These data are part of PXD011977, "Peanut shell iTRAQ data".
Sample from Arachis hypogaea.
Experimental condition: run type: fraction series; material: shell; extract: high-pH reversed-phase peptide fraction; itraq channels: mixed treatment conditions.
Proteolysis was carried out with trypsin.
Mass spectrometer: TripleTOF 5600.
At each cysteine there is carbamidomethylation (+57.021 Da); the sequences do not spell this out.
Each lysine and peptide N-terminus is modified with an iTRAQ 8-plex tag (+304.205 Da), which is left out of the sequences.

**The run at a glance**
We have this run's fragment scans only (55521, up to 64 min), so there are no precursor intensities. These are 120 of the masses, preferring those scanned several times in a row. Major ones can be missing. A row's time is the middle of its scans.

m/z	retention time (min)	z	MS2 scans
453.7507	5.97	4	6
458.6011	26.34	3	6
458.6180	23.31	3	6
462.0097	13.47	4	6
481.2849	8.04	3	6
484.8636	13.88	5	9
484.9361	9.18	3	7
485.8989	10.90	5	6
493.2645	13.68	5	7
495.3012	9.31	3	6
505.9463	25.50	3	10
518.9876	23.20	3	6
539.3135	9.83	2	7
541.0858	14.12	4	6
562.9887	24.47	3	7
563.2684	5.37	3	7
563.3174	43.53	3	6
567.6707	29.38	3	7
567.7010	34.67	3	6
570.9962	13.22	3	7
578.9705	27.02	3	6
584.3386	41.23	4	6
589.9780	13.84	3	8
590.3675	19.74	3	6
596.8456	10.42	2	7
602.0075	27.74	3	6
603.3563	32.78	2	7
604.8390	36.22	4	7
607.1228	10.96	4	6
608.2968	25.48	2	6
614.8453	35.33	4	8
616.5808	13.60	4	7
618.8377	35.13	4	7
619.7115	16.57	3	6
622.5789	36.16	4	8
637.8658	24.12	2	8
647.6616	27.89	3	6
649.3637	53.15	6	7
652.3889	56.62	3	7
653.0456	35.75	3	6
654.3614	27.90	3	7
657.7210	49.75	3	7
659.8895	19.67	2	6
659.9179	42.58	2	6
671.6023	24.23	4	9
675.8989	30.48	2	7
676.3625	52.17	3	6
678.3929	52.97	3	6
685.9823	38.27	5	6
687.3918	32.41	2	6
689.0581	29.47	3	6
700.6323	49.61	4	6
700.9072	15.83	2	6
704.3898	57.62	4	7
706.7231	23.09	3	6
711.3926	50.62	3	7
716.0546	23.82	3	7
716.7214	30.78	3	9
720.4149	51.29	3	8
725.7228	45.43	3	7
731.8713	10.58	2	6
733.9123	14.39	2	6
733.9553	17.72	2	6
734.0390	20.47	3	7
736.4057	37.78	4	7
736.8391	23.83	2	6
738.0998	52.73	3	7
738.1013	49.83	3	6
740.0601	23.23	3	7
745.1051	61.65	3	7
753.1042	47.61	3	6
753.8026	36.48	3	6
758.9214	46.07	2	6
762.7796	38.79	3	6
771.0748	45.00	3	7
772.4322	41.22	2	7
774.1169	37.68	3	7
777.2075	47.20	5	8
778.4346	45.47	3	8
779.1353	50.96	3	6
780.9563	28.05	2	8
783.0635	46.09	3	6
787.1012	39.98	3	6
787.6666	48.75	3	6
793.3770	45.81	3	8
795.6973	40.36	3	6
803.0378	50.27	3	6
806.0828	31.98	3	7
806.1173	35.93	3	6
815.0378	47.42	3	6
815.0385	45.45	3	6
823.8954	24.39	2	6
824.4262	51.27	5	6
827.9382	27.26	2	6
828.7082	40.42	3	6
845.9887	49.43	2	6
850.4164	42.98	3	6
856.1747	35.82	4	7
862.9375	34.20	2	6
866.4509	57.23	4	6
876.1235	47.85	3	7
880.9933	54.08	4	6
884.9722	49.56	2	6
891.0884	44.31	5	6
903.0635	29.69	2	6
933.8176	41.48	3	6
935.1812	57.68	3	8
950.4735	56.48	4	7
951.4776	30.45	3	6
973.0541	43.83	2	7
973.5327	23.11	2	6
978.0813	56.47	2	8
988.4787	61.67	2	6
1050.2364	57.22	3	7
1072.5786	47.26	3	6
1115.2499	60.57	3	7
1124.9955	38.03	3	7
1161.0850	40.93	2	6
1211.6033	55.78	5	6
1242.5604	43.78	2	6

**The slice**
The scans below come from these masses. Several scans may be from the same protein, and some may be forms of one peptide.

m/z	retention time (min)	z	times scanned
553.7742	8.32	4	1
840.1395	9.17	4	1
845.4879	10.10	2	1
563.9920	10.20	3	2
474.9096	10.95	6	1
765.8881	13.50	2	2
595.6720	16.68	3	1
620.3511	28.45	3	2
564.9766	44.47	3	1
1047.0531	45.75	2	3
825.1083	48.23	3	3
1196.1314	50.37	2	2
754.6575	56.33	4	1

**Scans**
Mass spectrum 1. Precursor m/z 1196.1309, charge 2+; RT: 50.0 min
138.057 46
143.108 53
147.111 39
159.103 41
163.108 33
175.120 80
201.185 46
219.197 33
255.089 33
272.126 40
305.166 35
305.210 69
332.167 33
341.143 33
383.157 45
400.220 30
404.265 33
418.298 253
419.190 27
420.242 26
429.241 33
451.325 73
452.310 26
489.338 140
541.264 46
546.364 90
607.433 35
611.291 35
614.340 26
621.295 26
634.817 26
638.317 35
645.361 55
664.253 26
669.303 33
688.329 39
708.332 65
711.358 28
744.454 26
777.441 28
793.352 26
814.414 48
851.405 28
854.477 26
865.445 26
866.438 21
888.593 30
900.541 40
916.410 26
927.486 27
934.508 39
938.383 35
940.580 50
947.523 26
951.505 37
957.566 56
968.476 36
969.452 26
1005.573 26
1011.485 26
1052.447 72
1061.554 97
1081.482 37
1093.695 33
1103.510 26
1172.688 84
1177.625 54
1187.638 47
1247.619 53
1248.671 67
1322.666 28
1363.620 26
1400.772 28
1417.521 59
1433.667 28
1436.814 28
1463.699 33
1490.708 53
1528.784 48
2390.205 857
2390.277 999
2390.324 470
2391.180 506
What each peak is: no assignments
Peptide call: unknown

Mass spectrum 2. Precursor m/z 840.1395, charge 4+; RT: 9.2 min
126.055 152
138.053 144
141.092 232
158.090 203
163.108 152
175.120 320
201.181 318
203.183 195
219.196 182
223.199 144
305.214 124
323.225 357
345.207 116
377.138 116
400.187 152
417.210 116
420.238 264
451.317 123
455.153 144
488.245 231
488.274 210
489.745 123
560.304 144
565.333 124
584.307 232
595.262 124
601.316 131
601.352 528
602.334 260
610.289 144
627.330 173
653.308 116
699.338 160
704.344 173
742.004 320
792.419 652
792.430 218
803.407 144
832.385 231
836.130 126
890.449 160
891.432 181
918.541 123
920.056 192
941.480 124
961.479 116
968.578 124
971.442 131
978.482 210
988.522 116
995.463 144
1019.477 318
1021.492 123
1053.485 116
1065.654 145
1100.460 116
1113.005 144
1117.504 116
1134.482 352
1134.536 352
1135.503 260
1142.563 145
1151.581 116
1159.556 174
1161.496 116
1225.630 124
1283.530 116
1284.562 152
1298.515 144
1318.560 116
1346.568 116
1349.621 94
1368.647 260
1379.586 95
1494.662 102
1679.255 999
What each peak is:
| m/z | ion |
|---|---|
| 158.090 | y1-17 |
| 175.120 | y1 |
| 305.214 | tag ion |
| 400.187 | y3-17 |
| 420.238 | b1 |
| 489.745 | b6^2+ |
| 584.307 | y5-17 |
| 601.352 | y5 |
| 699.338 | y6-17 |
| 792.419 | b4 |
| 803.407 | y7 |
| 890.449 | y8 |
| 978.482 | b6 |
| 1019.477 | y9 |
| 1134.482 | y10 |
| 1368.647 | b9 |
Peptide call: DRTDGEFQDNNLRENNDESSDIAQNR via the M+1 peak
Confidence: 0.40
Other candidates: DRTDGEFQDNNLREN(deam)NDESSDIAQNR (0.15); DRTDGEFQDNNLRENN(deam)DESSDIAQNR (0.15); DRTDGEFQDN(deam)NLRENNDESSDIAQNR (0.10)
From: RRM domain-containing protein (Ahy_A04g017532, A0A445DBC1), if the peptide is right

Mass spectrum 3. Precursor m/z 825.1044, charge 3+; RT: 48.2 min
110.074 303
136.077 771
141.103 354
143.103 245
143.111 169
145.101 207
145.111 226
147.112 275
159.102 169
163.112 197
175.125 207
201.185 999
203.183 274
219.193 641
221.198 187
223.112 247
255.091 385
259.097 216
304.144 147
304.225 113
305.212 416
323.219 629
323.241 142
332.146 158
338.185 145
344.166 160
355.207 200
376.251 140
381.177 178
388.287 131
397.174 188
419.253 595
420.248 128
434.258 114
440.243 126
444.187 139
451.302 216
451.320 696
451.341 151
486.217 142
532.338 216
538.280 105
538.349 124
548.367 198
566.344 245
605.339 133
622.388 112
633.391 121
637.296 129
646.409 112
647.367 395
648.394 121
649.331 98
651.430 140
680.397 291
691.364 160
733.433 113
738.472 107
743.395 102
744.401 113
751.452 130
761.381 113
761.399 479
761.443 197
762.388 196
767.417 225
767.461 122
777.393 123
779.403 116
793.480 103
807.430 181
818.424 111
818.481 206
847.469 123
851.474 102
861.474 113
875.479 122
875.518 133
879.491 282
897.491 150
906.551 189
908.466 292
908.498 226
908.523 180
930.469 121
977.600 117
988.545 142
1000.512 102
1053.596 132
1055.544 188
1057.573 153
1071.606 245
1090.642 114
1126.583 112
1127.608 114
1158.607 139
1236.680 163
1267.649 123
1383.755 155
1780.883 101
What each peak is:
| m/z | ion |
|---|---|
| 136.077 | immonium Y |
| 305.212 | tag ion |
| 451.320 | y1 |
| 566.344 | y2 |
| 633.391 | b3 |
| 649.331 | y8-17^2+ |
| 680.397 | y3 |
| 793.480 | y4 |
| 879.491 | b5-18 |
| 897.491 | b5 |
| 1158.607 | b7 |
Peptide call: LTNYTFNFDQMLNDK via the M+1 peak
Confidence: 0.75
From: arginine--tRNA ligase (Ahy_B07g087421, A0A444YC37), if the peptide is right

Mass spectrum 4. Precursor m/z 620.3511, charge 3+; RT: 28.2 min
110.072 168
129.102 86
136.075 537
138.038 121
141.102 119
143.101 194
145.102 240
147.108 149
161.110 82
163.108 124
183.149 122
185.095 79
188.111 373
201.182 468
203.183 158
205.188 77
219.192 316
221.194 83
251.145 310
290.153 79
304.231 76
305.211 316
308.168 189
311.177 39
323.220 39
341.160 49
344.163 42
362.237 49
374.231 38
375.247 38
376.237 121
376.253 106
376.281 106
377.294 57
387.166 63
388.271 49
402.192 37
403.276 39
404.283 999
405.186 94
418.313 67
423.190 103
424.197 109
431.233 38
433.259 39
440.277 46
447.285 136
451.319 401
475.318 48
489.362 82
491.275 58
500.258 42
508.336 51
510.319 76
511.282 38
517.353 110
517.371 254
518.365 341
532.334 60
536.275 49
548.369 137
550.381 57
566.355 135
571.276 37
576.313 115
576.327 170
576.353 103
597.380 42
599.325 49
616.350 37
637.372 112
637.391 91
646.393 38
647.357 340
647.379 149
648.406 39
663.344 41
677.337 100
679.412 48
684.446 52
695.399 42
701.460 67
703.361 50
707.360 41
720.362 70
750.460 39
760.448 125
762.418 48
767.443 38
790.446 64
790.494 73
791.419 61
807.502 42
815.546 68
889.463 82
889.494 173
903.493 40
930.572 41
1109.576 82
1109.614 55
What each peak is:
| m/z | ion |
|---|---|
| 136.075 | immonium Y |
| 305.211 | tag ion |
| 376.253 | b1 |
| 447.285 | b2 |
| 451.319 | y1 |
| 566.355 | y2 |
| 576.327 | b3 |
| 637.391 | y3 |
| 647.357 | b4 |
| 750.460 | y4 |
| 760.448 | b5 |
| 790.446 | y5-17 |
| 807.502 | y5 |
| 889.494 | b6 |
| 1109.576 | b8 |
Peptide call: AAEAIEYGLADK
Confidence: 0.99
From: ATP-dependent Clp protease proteolytic subunit (Ahy_B09g100010, A0A444XVG1)

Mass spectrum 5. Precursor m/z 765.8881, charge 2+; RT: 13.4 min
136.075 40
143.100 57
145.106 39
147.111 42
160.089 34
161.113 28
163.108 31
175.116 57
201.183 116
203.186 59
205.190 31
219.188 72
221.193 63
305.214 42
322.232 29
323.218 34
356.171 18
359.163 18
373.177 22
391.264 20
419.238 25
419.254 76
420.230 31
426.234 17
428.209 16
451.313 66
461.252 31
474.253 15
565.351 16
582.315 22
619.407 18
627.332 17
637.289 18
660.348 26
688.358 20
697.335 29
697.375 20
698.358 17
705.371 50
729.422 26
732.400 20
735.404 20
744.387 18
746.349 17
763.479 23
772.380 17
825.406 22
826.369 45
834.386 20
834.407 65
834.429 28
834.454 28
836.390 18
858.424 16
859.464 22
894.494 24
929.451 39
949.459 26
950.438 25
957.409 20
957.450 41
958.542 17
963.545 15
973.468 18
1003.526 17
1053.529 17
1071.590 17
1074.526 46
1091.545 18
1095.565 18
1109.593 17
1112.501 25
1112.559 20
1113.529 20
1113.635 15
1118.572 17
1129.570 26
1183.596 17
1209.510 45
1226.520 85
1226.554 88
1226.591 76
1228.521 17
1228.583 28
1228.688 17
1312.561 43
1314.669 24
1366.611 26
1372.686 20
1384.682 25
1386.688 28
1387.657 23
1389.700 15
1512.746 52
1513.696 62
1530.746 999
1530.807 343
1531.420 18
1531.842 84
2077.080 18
What each peak is:
| m/z | ion |
|---|---|
| 136.075 | immonium Y |
| 175.116 | y1 |
| 305.214 | tag ion |
| 373.177 | y3-17 |
| 391.264 | a1 |
| 419.254 | b1 |
| 461.252 | y4 |
| 582.315 | b2 |
| 688.358 | y6-17 |
| 697.335 | b3 |
| 705.371 | y6 |
| 834.407 | y7 |
| 949.459 | y8 |
| 1112.501 | y9 |
| 1530.746 | p |
Peptide call: NYDEMLAQSR
Confidence: 0.90
From: ATP-dependent Clp protease proteolytic subunit (Ahy_B09g100010, A0A444XVG1)

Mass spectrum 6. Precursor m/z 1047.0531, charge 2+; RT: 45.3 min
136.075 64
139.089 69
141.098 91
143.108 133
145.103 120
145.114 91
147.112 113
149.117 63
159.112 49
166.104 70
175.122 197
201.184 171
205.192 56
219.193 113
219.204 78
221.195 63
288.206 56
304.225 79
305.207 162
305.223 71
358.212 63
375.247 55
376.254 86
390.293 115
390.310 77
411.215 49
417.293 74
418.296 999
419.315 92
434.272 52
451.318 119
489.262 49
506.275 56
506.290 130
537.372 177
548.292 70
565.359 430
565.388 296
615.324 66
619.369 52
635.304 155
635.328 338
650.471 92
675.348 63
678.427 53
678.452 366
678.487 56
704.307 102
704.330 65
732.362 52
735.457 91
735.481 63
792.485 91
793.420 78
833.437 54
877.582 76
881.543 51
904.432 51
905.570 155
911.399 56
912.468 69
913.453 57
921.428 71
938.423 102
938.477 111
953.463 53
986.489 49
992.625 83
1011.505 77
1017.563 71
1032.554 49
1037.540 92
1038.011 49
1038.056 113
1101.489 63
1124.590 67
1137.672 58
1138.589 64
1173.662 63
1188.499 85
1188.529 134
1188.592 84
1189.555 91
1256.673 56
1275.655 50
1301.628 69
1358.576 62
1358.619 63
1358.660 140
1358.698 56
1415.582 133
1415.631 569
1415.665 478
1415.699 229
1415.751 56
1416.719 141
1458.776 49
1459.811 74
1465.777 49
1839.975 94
What each peak is:
| m/z | ion |
|---|---|
| 136.075 | immonium Y |
| 175.122 | y1 |
| 288.206 | y2 |
| 358.212 | y3-17 |
| 418.296 | b1 |
| 506.275 | y4 |
| 537.372 | a2 |
| 565.359 | b2 |
| 635.328 | y5 |
| 678.452 | b3 |
| 735.481 | b4 |
| 792.485 | b5 |
| 877.582 | a6 |
| 905.570 | b6 |
| 938.423 | y8 |
| 992.625 | b7 |
| 1038.056 | p-18^2+ |
| 1101.489 | y9 |
| 1137.672 | b8-18 |
| 1188.529 | y10 |
| 1301.628 | y11 |
| 1358.619 | y12 |
| 1415.631 | y13 |
| 1458.776 | b11 |
Peptide call: LFIGGISYSTDEMSLR
Confidence: 0.99
From: RRM domain-containing protein (Ahy_A04g017532, A0A445DBC1)

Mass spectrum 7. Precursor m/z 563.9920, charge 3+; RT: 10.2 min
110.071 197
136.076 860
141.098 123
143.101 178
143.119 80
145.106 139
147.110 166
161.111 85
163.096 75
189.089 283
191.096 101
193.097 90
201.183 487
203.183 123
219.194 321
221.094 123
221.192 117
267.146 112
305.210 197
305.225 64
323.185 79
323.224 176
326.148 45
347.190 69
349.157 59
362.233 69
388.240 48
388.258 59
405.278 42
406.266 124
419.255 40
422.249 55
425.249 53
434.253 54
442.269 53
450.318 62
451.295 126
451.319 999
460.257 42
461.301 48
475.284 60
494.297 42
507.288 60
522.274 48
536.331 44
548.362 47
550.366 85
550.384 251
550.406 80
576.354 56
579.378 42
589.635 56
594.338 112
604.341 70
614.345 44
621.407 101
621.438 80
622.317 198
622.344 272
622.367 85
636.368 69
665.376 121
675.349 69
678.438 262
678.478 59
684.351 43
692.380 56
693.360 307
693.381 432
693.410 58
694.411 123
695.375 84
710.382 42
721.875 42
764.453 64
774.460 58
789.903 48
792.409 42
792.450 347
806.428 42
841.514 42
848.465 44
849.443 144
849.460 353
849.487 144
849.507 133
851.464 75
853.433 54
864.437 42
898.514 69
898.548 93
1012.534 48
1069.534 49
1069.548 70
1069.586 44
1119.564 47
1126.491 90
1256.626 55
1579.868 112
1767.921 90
What each peak is:
| m/z | ion |
|---|---|
| 136.076 | immonium Y |
| 406.266 | b1 |
| 451.319 | y1 |
| 475.284 | b2-18 |
| 550.384 | y2 |
| 594.338 | a3 |
| 622.344 | b3 |
| 665.376 | a4 |
| 675.349 | b4-18 |
| 678.438 | y4 |
| 693.381 | b4 |
| 764.453 | a5 |
| 792.450 | b5 |
| 841.514 | y5 |
| 849.460 | b6 |
| 898.514 | y6 |
| 1012.534 | b7 |
| 1069.548 | b8 |
Peptide call: TSEAVGYGAVK
Confidence: 0.99
From: arginine--tRNA ligase (Ahy_B07g087421, A0A444YC37)

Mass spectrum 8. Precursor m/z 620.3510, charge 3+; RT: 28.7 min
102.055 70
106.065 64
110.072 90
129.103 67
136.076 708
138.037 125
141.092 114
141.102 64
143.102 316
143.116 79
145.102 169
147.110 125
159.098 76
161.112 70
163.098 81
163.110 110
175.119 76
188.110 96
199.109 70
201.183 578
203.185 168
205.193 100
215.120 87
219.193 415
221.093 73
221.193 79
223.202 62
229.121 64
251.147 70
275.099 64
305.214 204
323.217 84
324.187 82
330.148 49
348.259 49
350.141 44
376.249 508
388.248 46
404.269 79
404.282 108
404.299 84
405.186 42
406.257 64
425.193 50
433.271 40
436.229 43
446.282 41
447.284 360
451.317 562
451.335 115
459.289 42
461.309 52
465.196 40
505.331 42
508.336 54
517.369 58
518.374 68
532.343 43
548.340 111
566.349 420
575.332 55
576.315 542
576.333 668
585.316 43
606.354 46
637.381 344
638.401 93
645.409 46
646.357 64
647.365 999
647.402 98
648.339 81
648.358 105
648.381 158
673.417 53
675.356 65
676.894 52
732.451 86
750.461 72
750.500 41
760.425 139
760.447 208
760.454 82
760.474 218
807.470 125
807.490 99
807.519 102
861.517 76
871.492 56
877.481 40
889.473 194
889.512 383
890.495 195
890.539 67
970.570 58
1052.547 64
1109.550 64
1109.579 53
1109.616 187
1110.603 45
Same precursor as scan 4 and at about the same time. The peaks in common include that scan's b4, b5, b8, y1, y2, y3, y4 and y5.
What each peak is:
| m/z | ion |
|---|---|
| 102.055 | immonium E |
| 136.076 | immonium Y |
| 305.214 | tag ion |
| 348.259 | a1 |
| 376.249 | b1 |
| 447.284 | b2 |
| 451.317 | y1 |
| 548.340 | a3 |
| 566.349 | y2 |
| 576.333 | b3 |
| 637.381 | y3 |
| 647.365 | b4 |
| 732.451 | y4-18 |
| 750.461 | y4 |
| 760.454 | b5 |
| 807.490 | y5 |
| 871.492 | b6-18 |
| 970.570 | y6 |
| 1052.547 | b7 |
| 1109.579 | b8 |
Peptide call: AAEAIEYGLADK
Confidence: 0.99
From: ATP-dependent Clp protease proteolytic subunit (Ahy_B09g100010, A0A444XVG1)

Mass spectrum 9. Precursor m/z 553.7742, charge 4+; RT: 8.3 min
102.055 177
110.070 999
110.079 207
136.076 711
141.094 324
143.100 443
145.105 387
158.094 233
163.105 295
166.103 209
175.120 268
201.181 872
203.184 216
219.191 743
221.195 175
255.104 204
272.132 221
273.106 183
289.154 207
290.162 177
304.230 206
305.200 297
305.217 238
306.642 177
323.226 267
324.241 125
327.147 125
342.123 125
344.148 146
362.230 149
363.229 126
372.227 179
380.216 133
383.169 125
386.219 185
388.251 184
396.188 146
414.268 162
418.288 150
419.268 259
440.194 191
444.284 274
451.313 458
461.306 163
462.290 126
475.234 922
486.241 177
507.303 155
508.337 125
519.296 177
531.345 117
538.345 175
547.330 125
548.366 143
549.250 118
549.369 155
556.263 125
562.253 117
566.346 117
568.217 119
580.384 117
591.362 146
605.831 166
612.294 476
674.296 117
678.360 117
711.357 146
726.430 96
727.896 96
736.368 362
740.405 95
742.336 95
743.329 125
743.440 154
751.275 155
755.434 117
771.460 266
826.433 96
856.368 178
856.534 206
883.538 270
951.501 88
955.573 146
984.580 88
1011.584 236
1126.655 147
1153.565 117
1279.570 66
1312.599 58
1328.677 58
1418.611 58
What each peak is:
| m/z | ion |
|---|---|
| 102.055 | immonium E |
| 110.070 | immonium H |
| 136.076 | immonium Y |
| 158.094 | y1-17 |
| 175.120 | y1 |
| 272.132 | y3-17 |
| 305.217 | tag ion |
| 306.642 | y6^2+ |
| 386.219 | b3^2+ |
| 461.306 | b1 |
| 475.234 | y5 |
| 580.384 | a2 |
| 591.362 | b2-17 |
| 605.831 | b8-17^2+ |
| 612.294 | y6 |
| 736.368 | b10^2+ |
| 743.440 | a3 |
| 771.460 | b3 |
| 856.368 | y8 |
| 955.573 | b5 |
| 1126.655 | b7 |
Peptide call: RFYIAGNTEDEHGEGGR
Confidence: 0.99
From: Cupin type-1 domain-containing protein (Ahy_A06g027763, A0A445CPP8)

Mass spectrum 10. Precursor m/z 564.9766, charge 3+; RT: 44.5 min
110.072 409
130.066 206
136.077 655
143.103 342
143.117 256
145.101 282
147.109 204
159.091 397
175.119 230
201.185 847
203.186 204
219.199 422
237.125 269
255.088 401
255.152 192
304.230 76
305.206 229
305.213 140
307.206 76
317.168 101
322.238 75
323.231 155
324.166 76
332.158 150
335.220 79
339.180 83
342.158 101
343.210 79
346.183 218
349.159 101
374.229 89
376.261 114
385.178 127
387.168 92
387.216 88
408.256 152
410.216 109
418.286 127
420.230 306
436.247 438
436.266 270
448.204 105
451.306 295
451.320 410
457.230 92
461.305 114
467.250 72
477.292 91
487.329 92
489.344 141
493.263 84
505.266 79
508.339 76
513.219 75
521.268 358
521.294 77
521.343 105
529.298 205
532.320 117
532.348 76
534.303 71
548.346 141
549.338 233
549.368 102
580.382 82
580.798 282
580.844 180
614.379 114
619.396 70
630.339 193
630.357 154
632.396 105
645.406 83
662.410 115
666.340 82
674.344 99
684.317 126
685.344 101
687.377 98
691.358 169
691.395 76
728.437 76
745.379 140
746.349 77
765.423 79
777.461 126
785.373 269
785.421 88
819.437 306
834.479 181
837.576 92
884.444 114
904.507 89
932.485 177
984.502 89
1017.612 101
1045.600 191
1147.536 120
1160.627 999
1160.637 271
What each peak is:
| m/z | ion |
|---|---|
| 159.091 | immonium W |
| 175.119 | y1 |
| 305.213 | tag ion |
| 343.210 | y3 |
| 408.256 | a1 |
| 436.247 | b1 |
| 521.343 | a2 |
| 529.298 | y4 |
| 549.338 | b2 |
| 630.339 | y5 |
| 662.410 | b3 |
| 777.461 | b4 |
| 834.479 | b5 |
Peptide call: MLIDGIDTWAPR via the M+1 peak
Confidence: 0.90
From: arginine--tRNA ligase (Ahy_B07g087421, A0A444YC37)

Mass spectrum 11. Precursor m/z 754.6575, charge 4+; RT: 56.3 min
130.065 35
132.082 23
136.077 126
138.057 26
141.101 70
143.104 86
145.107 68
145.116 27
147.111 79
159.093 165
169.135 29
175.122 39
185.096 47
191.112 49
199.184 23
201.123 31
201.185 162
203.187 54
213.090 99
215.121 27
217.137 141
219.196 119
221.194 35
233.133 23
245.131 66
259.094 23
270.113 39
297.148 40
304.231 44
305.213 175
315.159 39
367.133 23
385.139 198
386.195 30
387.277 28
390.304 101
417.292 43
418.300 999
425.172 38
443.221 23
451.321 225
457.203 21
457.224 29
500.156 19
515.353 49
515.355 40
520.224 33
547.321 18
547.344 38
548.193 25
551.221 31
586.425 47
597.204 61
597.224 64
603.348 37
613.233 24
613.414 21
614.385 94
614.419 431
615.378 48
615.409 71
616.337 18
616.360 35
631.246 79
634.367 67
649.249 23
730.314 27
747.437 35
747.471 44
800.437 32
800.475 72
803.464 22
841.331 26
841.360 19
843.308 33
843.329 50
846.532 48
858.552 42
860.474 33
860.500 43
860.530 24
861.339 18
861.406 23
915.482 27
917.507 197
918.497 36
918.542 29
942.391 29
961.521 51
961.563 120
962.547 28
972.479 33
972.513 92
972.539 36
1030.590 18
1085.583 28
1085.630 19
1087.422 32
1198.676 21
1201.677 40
What each peak is:
| m/z | ion |
|---|---|
| 136.077 | immonium Y |
| 159.093 | immonium W |
| 305.213 | tag ion |
| 385.139 | DPDG internal |
| 390.304 | a1 |
| 418.300 | b1 |
| 425.172 | PDPD internal |
| 451.321 | y1 |
| 515.353 | b2 |
| 586.425 | a3 |
| 614.385 | y2 |
| 614.419 | b3 |
| 649.249 | PDGDYT internal |
| 800.475 | y3 |
| 858.552 | b5 |
| 915.482 | y4 |
| 972.513 | y5 |
| 1085.583 | y6 |
| 1198.676 | y7 |
Peptide call: IPVPFPDPDGDYTVLIGDWYK
Confidence: 0.99
From: L-ascorbate oxidase (Ahy_A08g037718, A0A445BRK8)
Probably co-isolated: IESLVDVGGGLGGSLSEIVR [z=3] - y1 175.122, b2 547.344, y5 603.348, y7 803.464, b5 846.532, y9 917.507, b6 961.563, y10 1030.590

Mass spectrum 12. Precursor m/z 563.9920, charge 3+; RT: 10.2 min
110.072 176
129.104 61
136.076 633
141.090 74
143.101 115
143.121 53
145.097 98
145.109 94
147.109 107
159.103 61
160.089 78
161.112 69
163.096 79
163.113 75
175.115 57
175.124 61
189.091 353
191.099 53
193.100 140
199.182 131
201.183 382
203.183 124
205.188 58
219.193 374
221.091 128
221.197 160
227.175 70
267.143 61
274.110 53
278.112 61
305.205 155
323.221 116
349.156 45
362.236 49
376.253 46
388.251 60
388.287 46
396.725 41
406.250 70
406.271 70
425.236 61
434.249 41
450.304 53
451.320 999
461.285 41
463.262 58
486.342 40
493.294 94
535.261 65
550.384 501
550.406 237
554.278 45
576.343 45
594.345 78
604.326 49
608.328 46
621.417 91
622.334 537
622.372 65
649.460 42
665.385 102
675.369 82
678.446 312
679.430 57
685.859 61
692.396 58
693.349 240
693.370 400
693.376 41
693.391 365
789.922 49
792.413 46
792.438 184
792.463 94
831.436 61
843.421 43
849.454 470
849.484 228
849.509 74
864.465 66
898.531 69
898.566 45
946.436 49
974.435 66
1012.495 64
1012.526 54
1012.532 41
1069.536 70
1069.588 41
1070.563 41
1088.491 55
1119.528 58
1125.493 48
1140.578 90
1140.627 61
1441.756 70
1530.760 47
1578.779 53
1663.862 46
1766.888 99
Same precursor as scan 7 and at about the same time. Shared peaks include scan 7's b5, b6, b7, b8, y1, y2, y4 and y6.
What each peak is:
| m/z | ion |
|---|---|
| 136.076 | immonium Y |
| 278.112 | GYG internal |
| 451.320 | y1 |
| 493.294 | b2 |
| 550.384 | y2 |
| 594.345 | a3 |
| 604.326 | b3-18 |
| 621.417 | y3 |
| 622.334 | b3 |
| 675.369 | b4-18 |
| 678.446 | y4 |
| 693.370 | b4 |
| 792.438 | b5 |
| 831.436 | b6-18 |
| 849.454 | b6 |
| 898.531 | y6 |
| 1012.526 | b7 |
| 1069.536 | b8 |
| 1140.578 | b9 |
Peptide call: TSEAVGYGAVK
Confidence: 0.99
From: arginine--tRNA ligase (Ahy_B07g087421, A0A444YC37)

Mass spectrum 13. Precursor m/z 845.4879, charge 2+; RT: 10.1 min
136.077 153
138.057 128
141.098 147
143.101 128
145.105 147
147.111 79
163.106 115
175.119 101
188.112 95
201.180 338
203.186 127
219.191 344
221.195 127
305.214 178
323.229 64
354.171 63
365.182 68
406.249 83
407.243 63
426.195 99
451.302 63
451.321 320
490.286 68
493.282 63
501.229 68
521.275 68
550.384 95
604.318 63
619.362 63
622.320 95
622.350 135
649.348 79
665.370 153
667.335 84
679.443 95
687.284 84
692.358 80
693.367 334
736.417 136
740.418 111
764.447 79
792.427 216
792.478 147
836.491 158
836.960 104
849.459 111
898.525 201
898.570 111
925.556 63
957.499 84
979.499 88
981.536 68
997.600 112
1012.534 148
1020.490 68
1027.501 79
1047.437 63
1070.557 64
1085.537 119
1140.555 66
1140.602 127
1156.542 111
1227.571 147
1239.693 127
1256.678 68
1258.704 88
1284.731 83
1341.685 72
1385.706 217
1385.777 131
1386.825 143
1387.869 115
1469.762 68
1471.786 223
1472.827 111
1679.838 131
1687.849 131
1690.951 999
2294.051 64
The same neutral mass as scan 7, in a different charge state and at about the same time. The peaks in common include that scan's b4, b6, b7, y1, y2 and y6.
What each peak is:
| m/z | ion |
|---|---|
| 136.077 | immonium Y |
| 305.214 | tag ion |
| 451.321 | y1 |
| 550.384 | y2 |
| 604.318 | b3-18 |
| 693.367 | b4 |
| 764.447 | a5 |
| 792.427 | b5 |
| 836.491 | p-18^2+ |
| 836.960 | p-17^2+ |
| 849.459 | b6 |
| 898.525 | y6 |
| 997.600 | y7 |
| 1012.534 | b7 |
| 1140.602 | b9 |
| 1284.731 | y10 |
Peptide call: TSEAVGYGAVK
Confidence: 0.99
From: arginine--tRNA ligase (Ahy_B07g087421, A0A444YC37)

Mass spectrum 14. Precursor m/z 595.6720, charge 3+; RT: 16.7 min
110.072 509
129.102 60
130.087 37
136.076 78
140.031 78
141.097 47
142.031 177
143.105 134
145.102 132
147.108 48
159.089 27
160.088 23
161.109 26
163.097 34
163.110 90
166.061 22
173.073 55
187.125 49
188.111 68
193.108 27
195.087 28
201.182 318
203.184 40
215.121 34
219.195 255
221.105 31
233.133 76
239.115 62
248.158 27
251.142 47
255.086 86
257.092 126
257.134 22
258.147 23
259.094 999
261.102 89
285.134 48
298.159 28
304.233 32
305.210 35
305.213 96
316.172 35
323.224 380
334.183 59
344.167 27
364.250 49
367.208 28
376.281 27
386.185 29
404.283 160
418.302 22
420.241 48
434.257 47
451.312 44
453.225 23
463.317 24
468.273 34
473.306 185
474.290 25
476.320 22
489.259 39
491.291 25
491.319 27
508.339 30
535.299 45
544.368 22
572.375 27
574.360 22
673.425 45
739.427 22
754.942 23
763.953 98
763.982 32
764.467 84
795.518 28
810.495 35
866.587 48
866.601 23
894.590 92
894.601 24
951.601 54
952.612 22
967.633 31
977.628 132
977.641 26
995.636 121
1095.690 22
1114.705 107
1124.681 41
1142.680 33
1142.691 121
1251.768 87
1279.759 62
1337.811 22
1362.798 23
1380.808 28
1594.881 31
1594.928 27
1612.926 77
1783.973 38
What each peak is: no assignments
Peptide call: unknown

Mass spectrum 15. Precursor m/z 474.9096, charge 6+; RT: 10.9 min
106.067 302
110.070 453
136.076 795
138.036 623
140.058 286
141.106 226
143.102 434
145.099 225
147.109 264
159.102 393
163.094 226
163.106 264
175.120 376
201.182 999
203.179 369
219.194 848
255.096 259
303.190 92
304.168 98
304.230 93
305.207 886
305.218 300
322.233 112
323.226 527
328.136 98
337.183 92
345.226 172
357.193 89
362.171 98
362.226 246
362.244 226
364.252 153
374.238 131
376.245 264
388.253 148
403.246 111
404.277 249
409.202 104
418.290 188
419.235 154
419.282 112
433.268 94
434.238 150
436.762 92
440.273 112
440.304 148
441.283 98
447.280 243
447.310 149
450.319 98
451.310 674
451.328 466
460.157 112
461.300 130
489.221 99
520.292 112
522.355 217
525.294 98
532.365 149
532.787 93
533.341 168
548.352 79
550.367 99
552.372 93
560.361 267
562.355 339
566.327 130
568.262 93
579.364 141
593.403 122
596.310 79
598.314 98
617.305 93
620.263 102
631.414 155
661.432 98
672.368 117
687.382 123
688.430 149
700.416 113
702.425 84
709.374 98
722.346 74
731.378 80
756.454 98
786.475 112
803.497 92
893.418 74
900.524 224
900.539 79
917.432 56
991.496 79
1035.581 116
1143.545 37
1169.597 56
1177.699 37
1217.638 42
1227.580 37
What each peak is: no assignments
Peptide call: unknown

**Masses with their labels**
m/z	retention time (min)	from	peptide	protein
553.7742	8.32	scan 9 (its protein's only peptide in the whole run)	RFYIAGNTEDEHGEGGR	Cupin type-1 domain-containing protein (A0A445CPP8) (rests on one peptide)
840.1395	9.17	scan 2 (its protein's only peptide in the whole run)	DRTDGEFQDNNLRENNDESSDIAQNR via the M+1 peak (only a guess)	RRM domain-containing protein (A0A445DBC1), if the peptide is right (rests on one peptide)
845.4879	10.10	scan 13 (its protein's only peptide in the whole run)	TSEAVGYGAVK	arginine--tRNA ligase (A0A444YC37) (rests on one peptide)
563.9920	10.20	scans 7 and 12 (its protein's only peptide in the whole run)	TSEAVGYGAVK	arginine--tRNA ligase (A0A444YC37) (rests on one peptide)
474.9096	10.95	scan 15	unassigned	-
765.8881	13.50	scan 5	NYDEMLAQSR	ATP-dependent Clp protease proteolytic subunit (A0A444XVG1)
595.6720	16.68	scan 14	unassigned	-
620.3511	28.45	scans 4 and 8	AAEAIEYGLADK	ATP-dependent Clp protease proteolytic subunit (A0A444XVG1)
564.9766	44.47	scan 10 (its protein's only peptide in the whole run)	MLIDGIDTWAPR via the M+1 peak	arginine--tRNA ligase (A0A444YC37) (rests on one peptide)
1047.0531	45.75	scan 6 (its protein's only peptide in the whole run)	LFIGGISYSTDEMSLR	RRM domain-containing protein (A0A445DBC1) (rests on one peptide)
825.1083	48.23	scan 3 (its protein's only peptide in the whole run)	LTNYTFNFDQMLNDK via the M+1 peak (uncertain)	arginine--tRNA ligase (A0A444YC37), if the peptide is right (rests on one peptide)
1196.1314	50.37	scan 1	unassigned	-
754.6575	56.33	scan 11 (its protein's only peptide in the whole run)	IPVPFPDPDGDYTVLIGDWYK	L-ascorbate oxidase (A0A445BRK8) (rests on one peptide)

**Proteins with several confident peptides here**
- Scans 4, 5 and 8: 2 peptides of ATP-dependent Clp protease proteolytic subunit (Ahy_B09g100010, A0A444XVG1). These scans cover residues 335-346 and 359-368 of its 386 residues.
- Scans 7, 10, 12 and 13: 2 peptides of arginine--tRNA ligase (Ahy_B07g087421, A0A444YC37). These scans cover residues 171-182 and 492-502 of its 648 residues. Scan 3 may belong here too.